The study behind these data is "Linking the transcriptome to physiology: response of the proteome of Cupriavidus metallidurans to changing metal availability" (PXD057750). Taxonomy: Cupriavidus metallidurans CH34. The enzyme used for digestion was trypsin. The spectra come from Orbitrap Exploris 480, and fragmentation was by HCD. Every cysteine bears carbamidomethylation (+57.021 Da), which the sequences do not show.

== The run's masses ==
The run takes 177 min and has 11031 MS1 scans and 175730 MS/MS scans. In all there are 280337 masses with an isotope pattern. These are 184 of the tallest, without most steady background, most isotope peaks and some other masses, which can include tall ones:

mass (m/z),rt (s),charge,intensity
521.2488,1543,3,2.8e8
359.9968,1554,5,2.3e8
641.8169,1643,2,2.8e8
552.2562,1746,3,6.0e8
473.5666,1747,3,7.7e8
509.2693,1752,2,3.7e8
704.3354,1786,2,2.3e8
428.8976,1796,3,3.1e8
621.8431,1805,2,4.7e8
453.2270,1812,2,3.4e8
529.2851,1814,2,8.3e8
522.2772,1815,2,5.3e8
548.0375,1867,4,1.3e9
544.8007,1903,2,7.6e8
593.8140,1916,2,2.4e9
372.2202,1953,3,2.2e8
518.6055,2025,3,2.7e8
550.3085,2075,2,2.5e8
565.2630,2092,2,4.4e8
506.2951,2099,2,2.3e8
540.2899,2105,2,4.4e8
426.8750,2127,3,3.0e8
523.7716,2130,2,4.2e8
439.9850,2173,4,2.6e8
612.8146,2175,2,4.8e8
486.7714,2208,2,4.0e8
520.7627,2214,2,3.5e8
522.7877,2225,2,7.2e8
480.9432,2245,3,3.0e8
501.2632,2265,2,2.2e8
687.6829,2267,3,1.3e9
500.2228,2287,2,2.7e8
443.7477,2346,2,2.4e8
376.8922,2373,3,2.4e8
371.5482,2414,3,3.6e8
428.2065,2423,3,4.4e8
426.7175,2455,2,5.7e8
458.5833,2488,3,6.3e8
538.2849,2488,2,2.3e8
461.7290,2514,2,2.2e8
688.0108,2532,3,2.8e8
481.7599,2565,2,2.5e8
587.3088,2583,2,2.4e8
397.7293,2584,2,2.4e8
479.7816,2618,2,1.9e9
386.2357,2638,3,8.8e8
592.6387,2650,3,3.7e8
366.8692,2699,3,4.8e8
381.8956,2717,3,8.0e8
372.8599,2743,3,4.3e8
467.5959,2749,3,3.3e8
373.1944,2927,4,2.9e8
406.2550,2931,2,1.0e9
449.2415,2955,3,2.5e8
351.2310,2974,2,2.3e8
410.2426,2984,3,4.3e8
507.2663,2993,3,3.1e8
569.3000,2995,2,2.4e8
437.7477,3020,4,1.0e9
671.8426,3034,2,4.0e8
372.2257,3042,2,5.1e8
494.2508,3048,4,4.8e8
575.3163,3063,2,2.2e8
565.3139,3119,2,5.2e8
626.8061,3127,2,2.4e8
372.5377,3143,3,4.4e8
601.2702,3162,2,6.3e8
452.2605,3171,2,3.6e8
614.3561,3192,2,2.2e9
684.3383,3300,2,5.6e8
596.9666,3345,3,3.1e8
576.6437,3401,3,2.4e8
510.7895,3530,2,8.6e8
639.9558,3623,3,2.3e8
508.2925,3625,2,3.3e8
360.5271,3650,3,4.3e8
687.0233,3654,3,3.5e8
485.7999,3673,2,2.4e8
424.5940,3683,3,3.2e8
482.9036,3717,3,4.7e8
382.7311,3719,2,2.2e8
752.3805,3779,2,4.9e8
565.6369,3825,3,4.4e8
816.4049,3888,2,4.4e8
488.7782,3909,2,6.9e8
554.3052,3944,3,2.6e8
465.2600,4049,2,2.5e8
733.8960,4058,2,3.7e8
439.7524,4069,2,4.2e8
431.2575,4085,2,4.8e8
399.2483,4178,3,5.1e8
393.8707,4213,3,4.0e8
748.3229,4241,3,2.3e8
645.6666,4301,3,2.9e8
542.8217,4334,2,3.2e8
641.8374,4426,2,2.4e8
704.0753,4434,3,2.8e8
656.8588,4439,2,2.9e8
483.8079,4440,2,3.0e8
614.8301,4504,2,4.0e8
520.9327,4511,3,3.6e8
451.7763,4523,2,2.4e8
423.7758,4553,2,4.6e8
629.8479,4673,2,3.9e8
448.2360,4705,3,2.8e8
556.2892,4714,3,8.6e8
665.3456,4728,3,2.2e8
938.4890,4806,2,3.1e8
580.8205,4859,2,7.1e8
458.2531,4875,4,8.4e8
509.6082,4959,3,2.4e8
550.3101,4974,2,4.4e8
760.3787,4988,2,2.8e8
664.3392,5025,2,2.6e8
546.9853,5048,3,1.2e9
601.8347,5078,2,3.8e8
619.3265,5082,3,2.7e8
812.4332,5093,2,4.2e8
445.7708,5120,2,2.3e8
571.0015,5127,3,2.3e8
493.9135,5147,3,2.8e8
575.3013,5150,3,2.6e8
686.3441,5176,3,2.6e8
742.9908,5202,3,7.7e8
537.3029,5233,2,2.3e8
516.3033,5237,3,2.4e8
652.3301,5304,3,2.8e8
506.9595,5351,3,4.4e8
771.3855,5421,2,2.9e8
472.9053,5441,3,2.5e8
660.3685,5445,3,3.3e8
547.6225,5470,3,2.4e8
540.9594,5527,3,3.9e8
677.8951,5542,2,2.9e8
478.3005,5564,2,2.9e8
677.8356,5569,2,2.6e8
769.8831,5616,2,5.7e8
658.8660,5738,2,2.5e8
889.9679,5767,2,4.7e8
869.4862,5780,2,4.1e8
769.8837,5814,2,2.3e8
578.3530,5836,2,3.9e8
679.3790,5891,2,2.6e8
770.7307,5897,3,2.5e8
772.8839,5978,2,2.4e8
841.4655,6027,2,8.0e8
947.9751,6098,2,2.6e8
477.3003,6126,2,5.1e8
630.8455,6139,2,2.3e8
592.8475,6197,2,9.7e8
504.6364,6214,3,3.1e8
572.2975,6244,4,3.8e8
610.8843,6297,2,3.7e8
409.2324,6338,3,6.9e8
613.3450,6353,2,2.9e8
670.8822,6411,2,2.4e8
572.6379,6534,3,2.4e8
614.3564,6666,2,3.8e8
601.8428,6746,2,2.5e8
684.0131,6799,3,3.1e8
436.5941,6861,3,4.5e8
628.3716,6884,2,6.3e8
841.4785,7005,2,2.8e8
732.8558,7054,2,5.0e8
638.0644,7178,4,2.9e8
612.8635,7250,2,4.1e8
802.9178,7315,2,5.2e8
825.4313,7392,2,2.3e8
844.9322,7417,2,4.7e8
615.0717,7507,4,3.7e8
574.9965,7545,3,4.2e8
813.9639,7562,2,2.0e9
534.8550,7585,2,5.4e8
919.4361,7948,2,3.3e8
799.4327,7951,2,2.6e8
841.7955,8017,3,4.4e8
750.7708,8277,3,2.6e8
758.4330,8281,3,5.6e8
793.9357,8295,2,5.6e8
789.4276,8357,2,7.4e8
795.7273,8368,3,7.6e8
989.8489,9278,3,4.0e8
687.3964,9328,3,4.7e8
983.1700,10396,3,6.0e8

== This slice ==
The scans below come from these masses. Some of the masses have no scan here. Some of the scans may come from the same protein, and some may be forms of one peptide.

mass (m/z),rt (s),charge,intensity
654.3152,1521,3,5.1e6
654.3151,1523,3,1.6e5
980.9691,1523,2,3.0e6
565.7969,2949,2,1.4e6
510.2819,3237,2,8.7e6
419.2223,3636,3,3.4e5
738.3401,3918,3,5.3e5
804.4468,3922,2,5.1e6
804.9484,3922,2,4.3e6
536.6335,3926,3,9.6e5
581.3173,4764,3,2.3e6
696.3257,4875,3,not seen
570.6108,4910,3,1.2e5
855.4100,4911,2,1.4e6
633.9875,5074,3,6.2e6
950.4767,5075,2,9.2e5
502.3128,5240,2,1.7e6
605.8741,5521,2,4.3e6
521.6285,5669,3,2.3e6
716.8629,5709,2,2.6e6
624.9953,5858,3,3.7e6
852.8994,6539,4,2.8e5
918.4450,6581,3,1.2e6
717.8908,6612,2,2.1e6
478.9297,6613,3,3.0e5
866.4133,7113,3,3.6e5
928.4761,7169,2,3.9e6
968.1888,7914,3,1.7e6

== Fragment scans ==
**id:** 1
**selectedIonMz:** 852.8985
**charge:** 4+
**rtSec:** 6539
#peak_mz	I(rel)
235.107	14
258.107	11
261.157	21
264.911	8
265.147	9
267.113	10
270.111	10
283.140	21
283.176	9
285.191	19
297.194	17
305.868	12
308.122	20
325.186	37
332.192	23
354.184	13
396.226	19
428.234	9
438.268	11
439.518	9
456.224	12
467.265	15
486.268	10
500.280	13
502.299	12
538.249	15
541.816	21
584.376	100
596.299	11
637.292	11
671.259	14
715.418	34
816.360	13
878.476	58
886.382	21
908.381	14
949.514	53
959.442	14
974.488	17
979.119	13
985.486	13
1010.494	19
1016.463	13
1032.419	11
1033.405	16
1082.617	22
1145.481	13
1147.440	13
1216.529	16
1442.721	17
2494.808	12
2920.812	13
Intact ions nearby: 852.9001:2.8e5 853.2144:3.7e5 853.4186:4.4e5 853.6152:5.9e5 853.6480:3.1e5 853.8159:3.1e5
What each peak is:
- 584.376: y6
- 715.418: y7 +M
- 878.476: y8 +Y
- 949.514: y9 +A
- 974.488: y19^2
- 308.122: b3 +SGY
- 325.186: int PGAV
- 438.268: int PGAVL
Possible peptides:
  SGYYDAGGNFVGSDASKPNDGSEAIAYMPGAVLK	60%
  other	40%

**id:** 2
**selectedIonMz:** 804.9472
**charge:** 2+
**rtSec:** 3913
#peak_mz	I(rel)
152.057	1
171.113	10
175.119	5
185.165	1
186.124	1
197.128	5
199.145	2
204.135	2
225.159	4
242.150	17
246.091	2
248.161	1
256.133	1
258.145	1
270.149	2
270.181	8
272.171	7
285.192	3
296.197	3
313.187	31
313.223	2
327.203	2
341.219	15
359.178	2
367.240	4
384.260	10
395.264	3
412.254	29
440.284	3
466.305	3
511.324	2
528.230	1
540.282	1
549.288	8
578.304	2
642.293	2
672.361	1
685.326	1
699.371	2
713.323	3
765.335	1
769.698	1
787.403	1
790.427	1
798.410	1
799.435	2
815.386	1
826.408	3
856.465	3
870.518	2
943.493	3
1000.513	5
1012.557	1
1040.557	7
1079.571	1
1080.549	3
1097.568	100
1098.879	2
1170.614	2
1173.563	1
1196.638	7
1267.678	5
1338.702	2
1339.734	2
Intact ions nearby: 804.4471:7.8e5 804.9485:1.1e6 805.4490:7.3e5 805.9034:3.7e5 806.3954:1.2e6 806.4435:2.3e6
What each peak is:
- 175.119: y1 +R
- 272.171: y2 +P
- 799.435: y8
- 856.465: y9 +G
- 943.493: y10 +S
- 1000.513: y11 +G
- 1097.568: y12 +P
- 549.288: y12^2
- 1196.638: y13 +V
- 1267.678: y14 +A
- 1338.702: y15 +A
- 171.113: b2 +VA
- 270.181: b3 +V
- 341.219: b4 +A
- 412.254: b5 +A
- 511.324: b6 +V
- 1080.549: y12-NH3
- 540.282: y12-H2O^2
- 313.223: a4
- 384.260: a5
- 197.128: int VP
- 242.150: int AVA
- 313.187: int AVAA
Possible peptides:
  VAVAAVPGSGTGANAIPR selected as M+1	99%

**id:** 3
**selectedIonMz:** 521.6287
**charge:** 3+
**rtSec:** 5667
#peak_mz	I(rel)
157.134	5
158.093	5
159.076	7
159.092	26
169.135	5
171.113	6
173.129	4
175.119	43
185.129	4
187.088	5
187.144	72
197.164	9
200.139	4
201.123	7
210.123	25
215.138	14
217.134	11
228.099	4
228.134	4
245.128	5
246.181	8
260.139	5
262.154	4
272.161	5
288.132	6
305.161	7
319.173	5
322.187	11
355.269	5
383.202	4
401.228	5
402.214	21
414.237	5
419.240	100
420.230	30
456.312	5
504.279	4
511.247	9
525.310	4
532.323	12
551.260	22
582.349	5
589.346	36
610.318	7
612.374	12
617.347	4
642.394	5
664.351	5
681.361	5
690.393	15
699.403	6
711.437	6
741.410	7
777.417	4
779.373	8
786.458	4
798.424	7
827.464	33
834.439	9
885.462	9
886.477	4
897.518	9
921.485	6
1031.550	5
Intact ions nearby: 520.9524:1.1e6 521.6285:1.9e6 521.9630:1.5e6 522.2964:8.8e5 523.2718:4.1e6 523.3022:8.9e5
What each peak is:
- 175.119: y1 +R
- 322.187: y2 +F
- 419.240: y3 +P
- 210.123: y3^2
- 532.323: y4 +I
- 589.346: y5 +G
- 690.393: y6 +T
- 777.417: y7 +S
- 834.439: y8 +G
- 921.485: y9 +S
- 355.269: b3 +KIL
- 456.312: b4 +T
- 642.394: b5 +W
- 786.458: b7 +SG
- 1031.550: b10 +STG
- 158.093: y1-NH3
- 305.161: y2-NH3
- 401.228: y3-H2O
- 402.214: y3-NH3
- 169.135: b3-H2O^2
- 159.076: int TG
- 171.113: int GI
- 187.144: int LT-CO
- 215.138: int LT
- 217.134: int PF-CO
- 245.128: int PF
- 260.139: int TW-CO
- 272.161: int TGI
- 288.132: int TW
- 159.092: Imm-W
Possible peptides:
  KILTWSGSTGIPFR	99%

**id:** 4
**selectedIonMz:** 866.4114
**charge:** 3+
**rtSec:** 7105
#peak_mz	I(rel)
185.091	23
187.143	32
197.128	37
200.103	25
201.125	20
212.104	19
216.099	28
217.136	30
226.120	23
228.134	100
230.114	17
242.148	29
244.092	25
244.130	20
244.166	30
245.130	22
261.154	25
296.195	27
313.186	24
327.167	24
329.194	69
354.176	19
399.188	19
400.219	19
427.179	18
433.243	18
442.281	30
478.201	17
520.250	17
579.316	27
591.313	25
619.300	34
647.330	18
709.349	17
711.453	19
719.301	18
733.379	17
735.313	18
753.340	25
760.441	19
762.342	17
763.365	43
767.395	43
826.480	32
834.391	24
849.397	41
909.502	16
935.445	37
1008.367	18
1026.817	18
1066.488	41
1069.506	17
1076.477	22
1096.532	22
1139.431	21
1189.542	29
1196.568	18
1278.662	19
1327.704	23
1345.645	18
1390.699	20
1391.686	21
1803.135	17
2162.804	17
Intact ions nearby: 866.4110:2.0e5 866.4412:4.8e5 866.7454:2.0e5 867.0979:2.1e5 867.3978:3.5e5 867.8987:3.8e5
What each peak is:
- 261.154: y2 +NK
- 433.243: y4 +AT
- 591.313: y6 +AS
- 763.365: y8 +GD
- 834.391: y9 +A
- 935.445: y10 +T
- 1066.488: y11 +M
- 1189.542: b11
- 244.130: y2-NH3
- 1096.532: y22-NH3^2
Possible peptides:
  WDSTYTPPAAVQTLMTAGDASATNK	90%

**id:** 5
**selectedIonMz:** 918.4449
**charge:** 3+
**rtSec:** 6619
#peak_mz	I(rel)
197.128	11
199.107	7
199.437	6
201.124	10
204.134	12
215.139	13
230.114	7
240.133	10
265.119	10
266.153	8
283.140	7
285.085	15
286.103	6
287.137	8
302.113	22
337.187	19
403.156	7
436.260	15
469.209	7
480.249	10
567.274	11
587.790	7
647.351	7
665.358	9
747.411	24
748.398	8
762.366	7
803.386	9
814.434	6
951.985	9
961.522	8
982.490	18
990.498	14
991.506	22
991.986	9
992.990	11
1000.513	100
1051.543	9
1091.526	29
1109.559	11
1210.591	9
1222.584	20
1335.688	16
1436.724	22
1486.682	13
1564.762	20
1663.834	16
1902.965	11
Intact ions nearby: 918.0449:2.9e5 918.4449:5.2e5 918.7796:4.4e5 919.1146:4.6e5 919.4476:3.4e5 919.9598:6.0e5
Compared with scan 4, this peptide measures about 156.10 Da heavier. Shifted by that mass: scan 4's y6 to 747.411 (y7 here), y9 to 990.498 (y10 here), y10 to 1091.526 (y11 here), y11 to 1222.584 (y12 here).
What each peak is:
- 747.411: y7
- 990.498: y10 +AGD
- 1091.526: y11 +T
- 1222.584: y12 +M
- 1335.688: y13 +L
- 1436.724: y14 +T
- 1564.762: y15 +Q
- 1663.834: y16 +V
- 1902.965: y19 +PAA
- 951.985: y19^2
- 1000.513: y20^2 +P
- 302.113: b2 +WD
- 991.506: y20-H2O^2
- 991.986: y20-NH3^2
- 197.128: int TL-H2O
- 199.107: int TP
- 215.139: int TL
- 230.114: int QT
- 240.133: int PAA
- 265.119: int TY
- 287.137: int ATN
- 337.187: int PPAA
Possible peptides:
  WDSTYTPPAAVQTLMTAGDASATNKR	90%

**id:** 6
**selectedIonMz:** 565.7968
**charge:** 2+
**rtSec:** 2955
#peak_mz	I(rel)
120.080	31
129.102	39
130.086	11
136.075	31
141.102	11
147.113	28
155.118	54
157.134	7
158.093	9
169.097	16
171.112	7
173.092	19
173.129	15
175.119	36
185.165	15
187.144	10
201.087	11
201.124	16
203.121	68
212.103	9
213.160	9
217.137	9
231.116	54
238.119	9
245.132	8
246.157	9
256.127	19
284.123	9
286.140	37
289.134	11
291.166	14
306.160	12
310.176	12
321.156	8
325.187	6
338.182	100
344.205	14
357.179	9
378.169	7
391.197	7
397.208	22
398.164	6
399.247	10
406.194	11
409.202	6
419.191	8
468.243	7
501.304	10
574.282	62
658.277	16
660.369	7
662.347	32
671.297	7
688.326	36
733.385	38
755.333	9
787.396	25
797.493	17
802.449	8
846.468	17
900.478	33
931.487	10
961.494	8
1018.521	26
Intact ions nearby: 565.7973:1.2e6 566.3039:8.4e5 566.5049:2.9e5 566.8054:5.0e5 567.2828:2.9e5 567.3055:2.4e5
What each peak is:
- 147.113: y1 +K
- 291.166: y3 +GS
- 406.194: y4 +D
- 574.282: y6 +PA
- 688.326: y7 +N
- 787.396: y8 +V
- 900.478: y9 +L
- 231.116: b2 +VM
- 129.102: y1-H2O
- 130.086: y1-NH3
- 671.297: y7-NH3
- 203.121: a2
- 284.123: int PAD
- 398.164: int NPAD
Possible peptides:
  VMLVNPADGSK	99%

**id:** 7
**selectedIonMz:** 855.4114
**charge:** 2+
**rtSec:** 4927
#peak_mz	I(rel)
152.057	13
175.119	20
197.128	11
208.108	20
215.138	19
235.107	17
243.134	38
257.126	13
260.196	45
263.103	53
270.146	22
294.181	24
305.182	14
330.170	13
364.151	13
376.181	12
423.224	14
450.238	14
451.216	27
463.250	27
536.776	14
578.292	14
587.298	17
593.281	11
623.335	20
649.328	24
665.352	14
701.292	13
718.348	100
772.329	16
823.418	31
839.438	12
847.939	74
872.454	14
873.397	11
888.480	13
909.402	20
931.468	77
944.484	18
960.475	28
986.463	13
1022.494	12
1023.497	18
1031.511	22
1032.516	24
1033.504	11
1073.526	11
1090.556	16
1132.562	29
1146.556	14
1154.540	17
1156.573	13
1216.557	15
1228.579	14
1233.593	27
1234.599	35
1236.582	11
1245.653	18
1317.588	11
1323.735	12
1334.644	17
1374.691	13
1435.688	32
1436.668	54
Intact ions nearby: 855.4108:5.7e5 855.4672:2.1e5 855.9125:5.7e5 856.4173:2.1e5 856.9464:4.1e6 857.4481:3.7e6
What each peak is:
- 305.182: y3 +SAK
- 463.250: y5 +SA
- 649.328: y6 +W
- 931.468: y9 +PAN
- 1032.516: y10 +T
- 1146.556: y11 +N
- 1233.593: y12 +S
- 1334.644: y13 +T
- 263.103: b2 +FD
- 376.181: b3 +L
- 1216.557: y12-NH3
- 1317.588: b12-NH3
- 235.107: a2
- 270.146: int TPA
- 1234.599: y12 isotope
Possible peptides:
  FDLTSNTPANWSASAK	99%

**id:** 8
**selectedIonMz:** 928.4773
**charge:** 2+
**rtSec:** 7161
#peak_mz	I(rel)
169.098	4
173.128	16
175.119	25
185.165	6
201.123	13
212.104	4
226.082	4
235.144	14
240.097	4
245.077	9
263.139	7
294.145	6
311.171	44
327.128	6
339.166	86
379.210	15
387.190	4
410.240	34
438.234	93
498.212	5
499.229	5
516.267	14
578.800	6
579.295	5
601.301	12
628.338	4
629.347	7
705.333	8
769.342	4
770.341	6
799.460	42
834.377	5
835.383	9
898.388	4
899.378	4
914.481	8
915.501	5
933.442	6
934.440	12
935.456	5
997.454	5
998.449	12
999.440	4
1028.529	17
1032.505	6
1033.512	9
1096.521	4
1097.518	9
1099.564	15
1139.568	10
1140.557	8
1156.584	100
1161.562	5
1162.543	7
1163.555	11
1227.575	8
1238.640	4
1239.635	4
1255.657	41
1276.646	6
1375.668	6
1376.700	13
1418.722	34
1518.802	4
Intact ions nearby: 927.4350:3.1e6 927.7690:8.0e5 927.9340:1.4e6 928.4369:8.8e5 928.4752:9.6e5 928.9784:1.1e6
What each peak is:
- 175.119: y1 +R
- 379.210: y3 +GF
- 516.267: y4 +H
- 629.347: y5 +L
- 799.460: y7 +GL
- 914.481: y8 +D
- 1028.529: y9 +N
- 1099.564: y10 +A
- 1156.584: y11 +G
- 578.800: y11^2
- 1255.657: y12 +V
- 628.338: y12^2
- 1418.722: y13 +Y
- 226.082: b2 +(-17.03)-QN
- 339.166: b3 +I
- 438.234: b4 +V
- 601.301: b5 +Y
- 1139.568: y11-NH3
- 1238.640: y12-NH3
- 311.171: a3
- 410.240: a4
- 235.144: int VY-CO
- 263.139: int VY
- 1239.635: y12-NH3 isotope
Possible peptides:
  (-17.03)-QNIVYVGANDGLLHGFR	99%

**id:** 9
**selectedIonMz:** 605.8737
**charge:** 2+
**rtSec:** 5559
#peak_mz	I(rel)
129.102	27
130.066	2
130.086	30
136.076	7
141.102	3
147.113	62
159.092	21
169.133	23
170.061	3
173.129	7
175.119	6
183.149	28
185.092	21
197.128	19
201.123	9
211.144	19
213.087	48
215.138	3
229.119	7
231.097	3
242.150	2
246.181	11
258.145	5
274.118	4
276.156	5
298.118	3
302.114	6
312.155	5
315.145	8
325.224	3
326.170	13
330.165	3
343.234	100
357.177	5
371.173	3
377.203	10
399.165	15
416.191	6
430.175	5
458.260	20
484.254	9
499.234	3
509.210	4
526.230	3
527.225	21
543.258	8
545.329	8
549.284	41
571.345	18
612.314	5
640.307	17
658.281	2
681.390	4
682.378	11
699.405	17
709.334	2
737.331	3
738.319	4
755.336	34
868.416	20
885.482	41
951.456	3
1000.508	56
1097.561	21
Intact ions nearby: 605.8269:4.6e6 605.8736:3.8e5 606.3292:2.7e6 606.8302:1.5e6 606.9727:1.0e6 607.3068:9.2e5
What each peak is: none made
Possible peptides: not identified

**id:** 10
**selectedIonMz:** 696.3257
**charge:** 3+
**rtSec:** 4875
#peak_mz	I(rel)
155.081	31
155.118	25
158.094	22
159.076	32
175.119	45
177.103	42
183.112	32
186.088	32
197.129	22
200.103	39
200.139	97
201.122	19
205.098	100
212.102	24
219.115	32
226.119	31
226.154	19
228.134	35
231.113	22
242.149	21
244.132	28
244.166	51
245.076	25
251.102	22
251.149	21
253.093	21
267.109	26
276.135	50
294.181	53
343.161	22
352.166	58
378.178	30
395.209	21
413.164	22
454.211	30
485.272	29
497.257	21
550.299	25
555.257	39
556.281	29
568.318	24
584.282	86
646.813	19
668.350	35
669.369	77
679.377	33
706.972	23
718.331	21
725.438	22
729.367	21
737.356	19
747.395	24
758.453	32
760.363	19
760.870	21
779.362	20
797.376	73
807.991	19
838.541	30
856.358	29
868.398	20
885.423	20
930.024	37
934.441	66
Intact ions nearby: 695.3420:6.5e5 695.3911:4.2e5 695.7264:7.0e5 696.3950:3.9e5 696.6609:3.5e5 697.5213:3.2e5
What each peak is:
- 294.181: y2 +FK
- 454.211: y3 +C
- 555.257: y4 +T
- 668.350: y5 +I
- 797.376: y6 +E
- 934.441: y7 +H
- 718.331: y13^2
- 868.398: y17^2
- 205.098: b2 +FG
- 352.166: b3 +F
- 779.362: y6-H2O
- 177.103: a2
- 200.103: int AAG
- 276.135: int GFA
Possible peptides:
  FGFAAGTGSGSNVHEITCFK	90%

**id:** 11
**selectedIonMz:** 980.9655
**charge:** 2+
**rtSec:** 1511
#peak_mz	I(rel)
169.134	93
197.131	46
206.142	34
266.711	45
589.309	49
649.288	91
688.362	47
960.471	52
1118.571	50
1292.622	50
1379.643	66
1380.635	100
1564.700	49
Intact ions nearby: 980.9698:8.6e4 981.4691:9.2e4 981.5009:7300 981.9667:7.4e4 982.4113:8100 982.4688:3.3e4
What each peak is:
- 589.309: y5
- 688.362: y6 +V
- 960.471: y9 +GTN
- 1118.571: y11 +SA
- 1292.622: y13 +SS
- 1379.643: y14 +S
- 1564.700: y16 +GQ
- 1380.635: y14 isotope
Possible peptides:
  AEPVGQSSSSAGTNVQQSAR	90%

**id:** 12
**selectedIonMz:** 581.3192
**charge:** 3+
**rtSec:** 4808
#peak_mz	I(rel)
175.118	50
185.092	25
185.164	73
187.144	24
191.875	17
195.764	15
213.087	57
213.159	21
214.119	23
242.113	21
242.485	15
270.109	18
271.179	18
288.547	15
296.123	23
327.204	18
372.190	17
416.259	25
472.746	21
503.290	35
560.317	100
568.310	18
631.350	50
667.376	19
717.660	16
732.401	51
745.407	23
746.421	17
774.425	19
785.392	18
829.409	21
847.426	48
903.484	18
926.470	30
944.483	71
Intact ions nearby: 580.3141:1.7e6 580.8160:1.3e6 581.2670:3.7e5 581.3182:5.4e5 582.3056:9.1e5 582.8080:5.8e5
What each peak is:
- 175.118: y1 +R
- 416.259: y4 +GAL
- 503.290: y5 +S
- 560.317: y6 +G
- 631.350: y7 +A
- 732.401: y8 +T
- 847.426: y9 +D
- 944.483: y10 +P
- 472.746: y10^2
- 213.159: b2 +LV
- 327.204: b4 +GG
- 271.179: y2-NH3
- 829.409: y9-H2O
- 926.470: y10-H2O
- 667.376: b8-H2O
- 185.164: a2
- 185.092: int PD-CO
- 213.087: int PD
- 214.119: int VGG
Possible peptides:
  LVGGVTGTLPDTAGSGALR	99%

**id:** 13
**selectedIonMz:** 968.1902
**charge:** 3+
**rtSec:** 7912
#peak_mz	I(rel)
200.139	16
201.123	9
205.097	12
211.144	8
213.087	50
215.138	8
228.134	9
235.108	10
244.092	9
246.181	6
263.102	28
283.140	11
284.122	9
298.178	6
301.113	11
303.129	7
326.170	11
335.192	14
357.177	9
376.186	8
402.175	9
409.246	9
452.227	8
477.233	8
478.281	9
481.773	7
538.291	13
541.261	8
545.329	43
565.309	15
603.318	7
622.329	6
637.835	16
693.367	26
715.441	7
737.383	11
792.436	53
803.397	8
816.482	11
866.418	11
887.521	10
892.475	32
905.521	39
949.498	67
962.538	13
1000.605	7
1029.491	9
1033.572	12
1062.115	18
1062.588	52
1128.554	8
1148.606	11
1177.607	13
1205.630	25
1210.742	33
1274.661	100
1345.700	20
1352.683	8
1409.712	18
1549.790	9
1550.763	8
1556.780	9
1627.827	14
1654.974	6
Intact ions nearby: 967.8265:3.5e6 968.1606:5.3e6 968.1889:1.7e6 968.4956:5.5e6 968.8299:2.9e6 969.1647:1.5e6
What each peak is:
- 335.192: y3 +TSK
- 545.329: y5 +PI
- 715.441: y7 +GL
- 816.482: y8 +T
- 887.521: y9 +A
- 1000.605: y10 +L
- 1210.742: y12 +PL
- 1654.974: y17
- 1062.588: y21^2
- 263.102: b2 +FD
- 376.186: b3 +L
- 477.233: b4 +T
- 235.108: a2
- 284.122: int PAN(+0.98)
- 303.129: int TSN
Possible peptides:
  FDLTSNTPAN(+0.98)WSASAKPLLATGLPITSK	65%
  FDLTSNTPANWSASAKPLLATGLPITSK selected as M+1	20%
A deamidated peptide is hard to tell from a heavier isotope of the unmodified one.

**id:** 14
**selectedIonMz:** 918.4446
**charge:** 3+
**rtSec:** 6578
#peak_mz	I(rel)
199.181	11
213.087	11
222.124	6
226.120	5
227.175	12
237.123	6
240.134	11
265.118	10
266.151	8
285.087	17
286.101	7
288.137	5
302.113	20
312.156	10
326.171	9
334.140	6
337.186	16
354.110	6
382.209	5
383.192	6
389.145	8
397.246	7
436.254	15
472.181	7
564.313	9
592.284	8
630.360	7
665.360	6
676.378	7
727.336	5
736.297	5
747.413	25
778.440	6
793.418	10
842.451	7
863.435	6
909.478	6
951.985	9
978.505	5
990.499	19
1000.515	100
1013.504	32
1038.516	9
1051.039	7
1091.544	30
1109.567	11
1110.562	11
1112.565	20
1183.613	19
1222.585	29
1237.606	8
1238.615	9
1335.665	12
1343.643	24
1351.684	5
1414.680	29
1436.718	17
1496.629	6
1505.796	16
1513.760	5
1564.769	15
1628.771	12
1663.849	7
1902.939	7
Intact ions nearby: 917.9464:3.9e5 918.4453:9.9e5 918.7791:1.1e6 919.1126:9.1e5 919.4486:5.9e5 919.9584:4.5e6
Same precursor as scan 5. Shared peaks include that scan's y11, y12, y13, y14, y15, y16, y19^2 and y20^2.
What each peak is:
- 676.378: y6
- 747.413: y7 +A
- 990.499: y10 +AGD
- 1091.544: y11 +T
- 1222.585: y12 +M
- 1335.665: y13 +L
- 1436.718: y14 +T
- 1564.769: y15 +Q
- 1663.849: y16 +V
- 951.985: y19^2 +PAA
- 1000.515: y20^2 +P
- 1051.039: y21^2 +T
- 302.113: b2 +WD
- 389.145: b3 +S
- 472.181: b4-H2O
- 736.297: b6-H2O
- 237.123: int TY-CO
- 240.134: int PAA
- 265.118: int TY
- 266.151: int PPA
- 337.186: int PPAA
- 436.254: int PPAAV
- 564.313: int PPAAVQ
Possible peptides:
  WDSTYTPPAAVQTLMTAGDASATNKR	99%

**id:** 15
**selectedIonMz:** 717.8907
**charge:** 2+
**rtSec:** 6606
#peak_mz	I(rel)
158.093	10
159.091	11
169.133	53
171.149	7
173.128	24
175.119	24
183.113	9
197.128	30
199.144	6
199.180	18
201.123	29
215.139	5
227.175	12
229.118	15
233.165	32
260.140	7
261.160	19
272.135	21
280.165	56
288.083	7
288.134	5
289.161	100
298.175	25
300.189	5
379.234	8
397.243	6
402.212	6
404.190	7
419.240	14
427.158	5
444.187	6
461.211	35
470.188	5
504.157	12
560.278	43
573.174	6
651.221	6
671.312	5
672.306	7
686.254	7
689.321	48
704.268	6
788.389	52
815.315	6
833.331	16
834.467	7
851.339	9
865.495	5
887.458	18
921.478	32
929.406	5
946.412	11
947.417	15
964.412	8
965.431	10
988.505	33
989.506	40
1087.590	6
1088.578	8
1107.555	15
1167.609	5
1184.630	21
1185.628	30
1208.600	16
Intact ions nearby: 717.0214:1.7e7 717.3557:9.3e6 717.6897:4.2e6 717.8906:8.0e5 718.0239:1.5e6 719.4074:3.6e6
Against scan 3, the neutral mass is about 128.10 Da lighter. The peaks in common include that scan's y1, y3 and y9. Moved by the same mass: that scan's b3 to 227.175 (b2 here).
What each peak is:
- 175.119: y1 +R
- 419.240: y3 +PF
- 921.478: y9
- 1107.555: y10 +W
- 1208.600: y11 +T
- 227.175: b2 +IL
- 158.093: y1-NH3
- 402.212: y3-NH3
- 199.180: a2
- 159.091: Imm-W
Possible peptides:
  ILTWSGSTGIPFR	90%
Apparently also in the isolation window: IFTDDGDSIPVTVVEVGDNR, charge 3, m/z 716.69; its peaks: b2 261.160, y2 289.161, y3 404.190, y4 461.211, y5 560.278, y6 689.321, y7 788.389, b8 851.339, y8 887.458, y9 988.505, y11 1184.630

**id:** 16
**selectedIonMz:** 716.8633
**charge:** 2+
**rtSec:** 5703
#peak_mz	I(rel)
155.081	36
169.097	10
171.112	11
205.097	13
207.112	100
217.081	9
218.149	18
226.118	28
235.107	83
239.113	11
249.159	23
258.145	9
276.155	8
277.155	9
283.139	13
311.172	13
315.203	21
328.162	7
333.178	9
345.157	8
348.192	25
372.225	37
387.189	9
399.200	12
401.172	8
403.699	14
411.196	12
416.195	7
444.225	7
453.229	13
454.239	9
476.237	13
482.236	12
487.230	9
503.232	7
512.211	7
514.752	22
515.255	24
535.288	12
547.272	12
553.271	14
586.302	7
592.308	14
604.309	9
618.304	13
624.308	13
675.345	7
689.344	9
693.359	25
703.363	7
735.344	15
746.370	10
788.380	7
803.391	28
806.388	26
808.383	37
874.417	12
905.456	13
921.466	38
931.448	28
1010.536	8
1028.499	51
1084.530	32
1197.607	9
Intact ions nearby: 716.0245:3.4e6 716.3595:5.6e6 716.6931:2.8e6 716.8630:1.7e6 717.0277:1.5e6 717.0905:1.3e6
What each peak is:
- 218.149: y2 +AK
- 315.203: y3 +P
- 372.225: y4 +G
- 535.288: y5 +Y
- 592.308: y6 +G
- 693.359: y7 +T
- 808.383: y8 +D
- 921.466: y9 +L
- 1084.530: y10 +Y
- 1197.607: y11 +L
- 235.107: b2 +SF
- 348.192: b3 +L
- 675.345: y7-H2O
- 207.112: a2
- 155.081: int GP
- 169.097: int PA
- 217.081: int DT
- 226.118: int GPA
- 249.159: int LY-CO
- 277.155: int LY
- 387.189: int LDTG
Possible peptides:
  SFLYLDTGYGPAK selected as M+1	99%

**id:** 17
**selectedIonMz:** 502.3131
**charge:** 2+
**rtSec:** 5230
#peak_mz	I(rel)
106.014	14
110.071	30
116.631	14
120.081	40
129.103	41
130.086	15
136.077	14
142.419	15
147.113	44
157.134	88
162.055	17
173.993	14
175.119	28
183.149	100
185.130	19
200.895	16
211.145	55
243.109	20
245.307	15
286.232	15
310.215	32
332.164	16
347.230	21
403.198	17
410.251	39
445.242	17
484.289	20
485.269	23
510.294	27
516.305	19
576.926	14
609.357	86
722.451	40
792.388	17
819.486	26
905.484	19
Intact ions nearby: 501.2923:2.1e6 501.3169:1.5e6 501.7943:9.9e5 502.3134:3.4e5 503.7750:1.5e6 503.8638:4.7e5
What each peak is:
- 147.113: y1 +K
- 347.230: y3 +SL
- 510.294: y4 +Y
- 609.357: y5 +V
- 722.451: y6 +I
- 819.486: y7 +P
- 410.251: y7^2
- 185.130: b2 +AI
- 129.103: y1-H2O
- 130.086: y1-NH3
- 157.134: a2
- 310.215: int PIV
- 136.077: Imm-Y
Possible peptides:
  AIPIVYSLK	99%

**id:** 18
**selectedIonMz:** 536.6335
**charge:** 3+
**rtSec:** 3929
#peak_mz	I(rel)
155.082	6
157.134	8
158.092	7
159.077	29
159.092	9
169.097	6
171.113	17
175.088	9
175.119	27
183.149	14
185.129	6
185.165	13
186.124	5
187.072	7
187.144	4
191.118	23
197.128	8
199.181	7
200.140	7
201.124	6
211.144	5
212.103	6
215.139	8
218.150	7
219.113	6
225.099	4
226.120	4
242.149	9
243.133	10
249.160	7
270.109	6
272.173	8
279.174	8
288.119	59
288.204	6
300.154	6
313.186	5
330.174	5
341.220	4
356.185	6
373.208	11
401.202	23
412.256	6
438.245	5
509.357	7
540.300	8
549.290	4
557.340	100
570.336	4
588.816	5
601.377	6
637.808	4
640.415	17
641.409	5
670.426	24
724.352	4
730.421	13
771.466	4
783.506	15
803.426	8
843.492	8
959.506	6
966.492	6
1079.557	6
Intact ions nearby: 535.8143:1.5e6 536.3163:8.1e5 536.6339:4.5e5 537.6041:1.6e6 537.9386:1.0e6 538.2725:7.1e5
What each peak is:
- 175.119: y1 +R
- 272.173: y2 +P
- 570.336: y5 +NAI
- 549.290: y12^2
- 171.113: b2 +VA
- 341.220: b4 +VA
- 412.256: b5 +A
- 158.092: y1-NH3
- 1079.557: y12-H2O
Possible peptides:
  VAVAAVPGSGTGANAIPR	90%
Apparently also in the isolation window: TGEIIPITAR, charge 2, m/z 535.81; its peaks: b2 159.077, b3 288.119, b4 401.202, y5 557.340, y6 670.426, y7 783.506

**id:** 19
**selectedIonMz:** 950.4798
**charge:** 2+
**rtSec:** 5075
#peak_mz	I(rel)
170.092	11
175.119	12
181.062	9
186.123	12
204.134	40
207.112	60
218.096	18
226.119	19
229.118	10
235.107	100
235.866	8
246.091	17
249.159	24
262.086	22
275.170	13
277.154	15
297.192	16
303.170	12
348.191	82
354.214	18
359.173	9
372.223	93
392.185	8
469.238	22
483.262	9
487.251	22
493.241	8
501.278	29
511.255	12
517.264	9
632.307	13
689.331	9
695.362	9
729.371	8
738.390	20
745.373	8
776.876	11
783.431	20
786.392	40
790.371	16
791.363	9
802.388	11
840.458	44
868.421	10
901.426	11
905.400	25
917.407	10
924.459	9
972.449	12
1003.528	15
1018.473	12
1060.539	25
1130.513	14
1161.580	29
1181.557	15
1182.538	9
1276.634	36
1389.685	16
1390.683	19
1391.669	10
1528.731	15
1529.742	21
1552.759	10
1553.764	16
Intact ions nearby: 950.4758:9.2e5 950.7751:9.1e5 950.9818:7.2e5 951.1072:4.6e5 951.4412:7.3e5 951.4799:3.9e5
What each peak is:
- 204.134: y2 +GK
- 275.170: y3 +A
- 372.223: y4 +P
- 487.251: y5 +D
- 783.431: y8 +PAK
- 840.458: y9 +G
- 1003.528: y10 +Y
- 1060.539: y11 +G
- 1161.580: y12 +T
- 1276.634: y13 +D
- 1389.685: y14 +L
- 695.362: y14^2
- 1552.759: y15 +Y
- 776.876: y15^2
- 235.107: b2 +SF
- 348.191: b3 +L
- 511.255: b4 +Y
- 1528.731: b14
- 186.123: y2-H2O
- 354.214: y4-H2O
- 469.238: y5-H2O
- 493.241: b4-H2O
- 868.421: b17-H2O^2
- 207.112: a2
- 483.262: a4
- 226.119: int GPA
- 229.118: int LD
- 249.159: int LY-CO
- 277.154: int LY
- 297.192: int PAK
- 1390.683: y14 isotope
- 1529.742: b14 isotope
- 1553.764: y15 isotope
Possible peptides:
  SFLYLDTGYGPAKDPAGK	99%

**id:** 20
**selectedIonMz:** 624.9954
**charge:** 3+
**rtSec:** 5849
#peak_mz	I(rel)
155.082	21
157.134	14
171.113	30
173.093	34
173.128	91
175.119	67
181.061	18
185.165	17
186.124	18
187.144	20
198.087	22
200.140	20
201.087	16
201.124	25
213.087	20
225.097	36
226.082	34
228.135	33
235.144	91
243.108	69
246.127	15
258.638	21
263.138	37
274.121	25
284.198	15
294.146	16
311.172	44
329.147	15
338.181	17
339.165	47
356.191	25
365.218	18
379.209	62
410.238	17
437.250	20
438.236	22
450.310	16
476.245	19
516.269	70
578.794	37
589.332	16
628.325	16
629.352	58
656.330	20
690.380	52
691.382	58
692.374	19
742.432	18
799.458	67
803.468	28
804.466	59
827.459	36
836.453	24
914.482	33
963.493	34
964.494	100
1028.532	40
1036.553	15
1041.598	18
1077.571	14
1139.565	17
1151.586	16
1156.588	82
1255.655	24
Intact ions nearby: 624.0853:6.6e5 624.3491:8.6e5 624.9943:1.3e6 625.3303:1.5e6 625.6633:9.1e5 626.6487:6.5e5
Relative to scan 8, this peptide measures about 17.02 Da heavier. Recurring here: that scan's y5, y7, y8, y9, y11, y11^2, y12 and y12^2. Moved by the same mass: that scan's b2 to 243.108, b3 to 356.191.
What each peak is:
- 175.119: y1 +R
- 379.209: y3 +GF
- 516.269: y4 +H
- 258.638: y4^2
- 629.352: y5 +L
- 742.432: y6 +L
- 799.458: y7 +G
- 914.482: y8 +D
- 1028.532: y9 +N
- 1156.588: y11 +GA
- 578.794: y11^2
- 1255.655: y12 +V
- 628.325: y12^2
- 243.108: b2 +QN
- 356.191: b3 +I
- 1139.565: y11-NH3
- 225.097: b2-H2O
- 226.082: b2-NH3
- 338.181: b3-H2O
- 339.165: b3-NH3
- 437.250: b4-H2O
- 438.236: b4-NH3
- 200.140: int NI-CO
- 228.135: int NI
- 235.144: int VY-CO
- 263.138: int VY
Possible peptides:
  QNIVYVGANDGLLHGFR	99%
Apparently also in the isolation window: GLICLTLTAER, charge 2, m/z 623.84; its peaks: b2 171.113, b3 284.198, y4 476.245, y5 589.332, y6 690.380, y7 803.468, y8 963.493

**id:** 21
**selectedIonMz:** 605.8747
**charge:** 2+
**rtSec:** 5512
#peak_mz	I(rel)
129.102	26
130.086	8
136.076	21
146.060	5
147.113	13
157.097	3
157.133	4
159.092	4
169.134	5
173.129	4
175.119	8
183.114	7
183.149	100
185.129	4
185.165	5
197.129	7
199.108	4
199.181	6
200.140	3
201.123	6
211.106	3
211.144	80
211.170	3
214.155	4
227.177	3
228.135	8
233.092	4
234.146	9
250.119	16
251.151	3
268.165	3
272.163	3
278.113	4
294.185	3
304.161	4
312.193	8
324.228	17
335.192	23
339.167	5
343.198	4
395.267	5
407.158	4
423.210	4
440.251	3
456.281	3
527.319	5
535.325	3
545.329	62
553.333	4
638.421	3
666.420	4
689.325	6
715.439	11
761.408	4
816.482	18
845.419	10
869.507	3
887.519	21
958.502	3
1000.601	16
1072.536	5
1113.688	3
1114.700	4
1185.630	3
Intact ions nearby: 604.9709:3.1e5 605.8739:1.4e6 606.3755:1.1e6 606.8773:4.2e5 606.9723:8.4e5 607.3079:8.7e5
What each peak is:
- 147.113: y1 +K
- 234.146: y2 +S
- 335.192: y3 +T
- 545.329: y5 +PI
- 715.439: y7 +GL
- 816.482: y8 +T
- 887.519: y9 +A
- 1000.601: y10 +L
- 1113.688: y11 +L
- 211.144: b2 +PL
- 324.228: b3 +L
- 395.267: b4 +A
- 553.333: b6 +TG
- 666.420: b7 +L
- 129.102: y1-H2O
- 130.086: y1-NH3
- 527.319: y5-H2O
- 869.507: y9-H2O
- 535.325: b6-H2O
- 183.149: a2
- 638.421: a7
- 157.133: int LA-CO
- 185.129: int LA
- 199.181: int LL-CO
- 227.177: int LL
- 268.165: int GLP
- 272.163: int TGL
- 312.193: int PIT
- 343.198: int LATG
- 1114.700: y11 isotope
Possible peptides:
  PLLATGLPITSK	99%

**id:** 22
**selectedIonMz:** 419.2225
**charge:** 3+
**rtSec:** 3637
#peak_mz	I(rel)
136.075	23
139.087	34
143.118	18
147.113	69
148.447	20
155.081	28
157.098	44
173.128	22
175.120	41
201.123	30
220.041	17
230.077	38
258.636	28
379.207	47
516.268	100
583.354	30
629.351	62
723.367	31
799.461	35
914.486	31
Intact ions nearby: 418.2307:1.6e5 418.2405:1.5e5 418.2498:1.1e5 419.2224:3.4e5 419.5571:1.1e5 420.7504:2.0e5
Against scan 20, this peptide measures about 617.32 Da lighter. Recurring here: that scan's y1, y3, y4, y4^2, y5, y7 and y8.
What each peak is:
- 175.120: y1 +R
- 379.207: y3 +GF
- 516.268: y4 +H
- 258.636: y4^2
- 629.351: y5 +L
- 799.461: y7 +GL
- 914.486: y8 +D
- 157.098: b2 +VG
- 139.087: b2-H2O
- 723.367: b8-NH3
- 230.077: int ND
Possible peptides:
  VGANDGLLHGFR	99%

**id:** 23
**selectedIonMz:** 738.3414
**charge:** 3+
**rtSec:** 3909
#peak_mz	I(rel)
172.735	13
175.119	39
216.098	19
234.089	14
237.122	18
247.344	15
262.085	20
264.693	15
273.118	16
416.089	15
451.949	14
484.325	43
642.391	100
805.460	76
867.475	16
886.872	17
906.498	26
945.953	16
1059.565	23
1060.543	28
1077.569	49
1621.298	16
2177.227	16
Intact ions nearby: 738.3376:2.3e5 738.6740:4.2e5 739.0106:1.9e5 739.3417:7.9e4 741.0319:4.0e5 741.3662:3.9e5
What each peak is:
- 175.119: y1 +R
- 484.325: y4 +PVI
- 642.391: y6 +GT
- 805.460: y7 +Y
- 906.498: y8 +T
- 1077.569: y10 +GN
- 262.085: b2 +CT
- 1059.565: y10-H2O
- 1060.543: y10-NH3
- 234.089: a2
- 216.098: int NT
- 273.118: int TGN
Possible peptides:
  CTGNTGCGTNLGNTYGTPVIR	90%

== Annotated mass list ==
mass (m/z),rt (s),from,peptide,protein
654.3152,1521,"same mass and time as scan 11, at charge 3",AEPVGQSSSSAGTNVQQSAR,Type-4 fimbrial biogenesis pilY1-related protein (Q1LRZ8)
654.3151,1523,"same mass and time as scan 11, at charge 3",AEPVGQSSSSAGTNVQQSAR,Type-4 fimbrial biogenesis pilY1-related protein (Q1LRZ8)
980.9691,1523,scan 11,AEPVGQSSSSAGTNVQQSAR,Type-4 fimbrial biogenesis pilY1-related protein (Q1LRZ8)
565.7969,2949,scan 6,VMLVNPADGSK,Type-4 fimbrial biogenesis pilY1-related protein (Q1LRZ8)
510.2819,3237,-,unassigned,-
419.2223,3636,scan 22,VGANDGLLHGFR,Type-4 fimbrial biogenesis pilY1-related protein (Q1LRZ8)
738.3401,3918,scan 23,CTGNTGCGTNLGNTYGTPVIR,Type-4 fimbrial biogenesis pilY1-related protein (Q1LRZ8)
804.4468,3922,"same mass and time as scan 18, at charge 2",VAVAAVPGSGTGANAIPR,Type-4 fimbrial biogenesis pilY1-related protein (Q1LRZ8)
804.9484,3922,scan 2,VAVAAVPGSGTGANAIPR selected as M+1,Type-4 fimbrial biogenesis pilY1-related protein (Q1LRZ8)
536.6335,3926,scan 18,VAVAAVPGSGTGANAIPR,Type-4 fimbrial biogenesis pilY1-related protein (Q1LRZ8)
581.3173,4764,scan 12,LVGGVTGTLPDTAGSGALR,Type-4 fimbrial biogenesis pilY1-related protein (Q1LRZ8)
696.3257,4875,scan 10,FGFAAGTGSGSNVHEITCFK,Type-4 fimbrial biogenesis pilY1-related protein (Q1LRZ8)
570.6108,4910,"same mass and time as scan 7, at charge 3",FDLTSNTPANWSASAK,Type-4 fimbrial biogenesis pilY1-related protein (Q1LRZ8)
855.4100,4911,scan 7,FDLTSNTPANWSASAK,Type-4 fimbrial biogenesis pilY1-related protein (Q1LRZ8)
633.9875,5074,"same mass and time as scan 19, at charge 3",SFLYLDTGYGPAKDPAGK,Type-4 fimbrial biogenesis pilY1-related protein (Q1LRZ8)
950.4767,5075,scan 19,SFLYLDTGYGPAKDPAGK,Type-4 fimbrial biogenesis pilY1-related protein (Q1LRZ8)
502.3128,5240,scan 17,AIPIVYSLK,Type-4 fimbrial biogenesis pilY1-related protein (Q1LRZ8)
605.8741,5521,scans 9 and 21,PLLATGLPITSK,Type-4 fimbrial biogenesis pilY1-related protein (Q1LRZ8)
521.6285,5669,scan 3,KILTWSGSTGIPFR,Type-4 fimbrial biogenesis pilY1-related protein (Q1LRZ8)
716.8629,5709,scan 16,SFLYLDTGYGPAK selected as M+1,Type-4 fimbrial biogenesis pilY1-related protein (Q1LRZ8)
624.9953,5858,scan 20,QNIVYVGANDGLLHGFR,Type-4 fimbrial biogenesis pilY1-related protein (Q1LRZ8)
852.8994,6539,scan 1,SGYYDAGGNFVGSDASKPNDGSEAIAYMPGAVLK (uncertain),"Type-4 fimbrial biogenesis pilY1-related protein (Q1LRZ8), if the peptide is right"
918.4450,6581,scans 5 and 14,WDSTYTPPAAVQTLMTAGDASATNKR,Type-4 fimbrial biogenesis pilY1-related protein (Q1LRZ8)
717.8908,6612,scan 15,ILTWSGSTGIPFR,Type-4 fimbrial biogenesis pilY1-related protein (Q1LRZ8)
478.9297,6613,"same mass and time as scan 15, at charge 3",ILTWSGSTGIPFR,Type-4 fimbrial biogenesis pilY1-related protein (Q1LRZ8)
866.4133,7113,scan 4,WDSTYTPPAAVQTLMTAGDASATNK,Type-4 fimbrial biogenesis pilY1-related protein (Q1LRZ8)
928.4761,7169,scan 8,(-17.03)-QNIVYVGANDGLLHGFR,Type-4 fimbrial biogenesis pilY1-related protein (Q1LRZ8)
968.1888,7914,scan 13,FDLTSNTPAN(+0.98)WSASAKPLLATGLPITSK (uncertain),Type-4 fimbrial biogenesis pilY1-related protein (Q1LRZ8)

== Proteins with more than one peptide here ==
- Scans 2, 3, 4, 5, 6, 7, 8, 10, 11, 12, 13, 14, 15, 16, 17, 18, 19, 20, 21, 22 and 23: 18 peptides of Type-4 fimbrial biogenesis pilY1-related protein (Rmet_0192, Q1LRZ8). These scans cover residues 76-94, 309-317, 357-396, 466-505, 582-598, 731-751, 777-805 and 840-885 of its 1127 residues. Scan 1 may belong here too.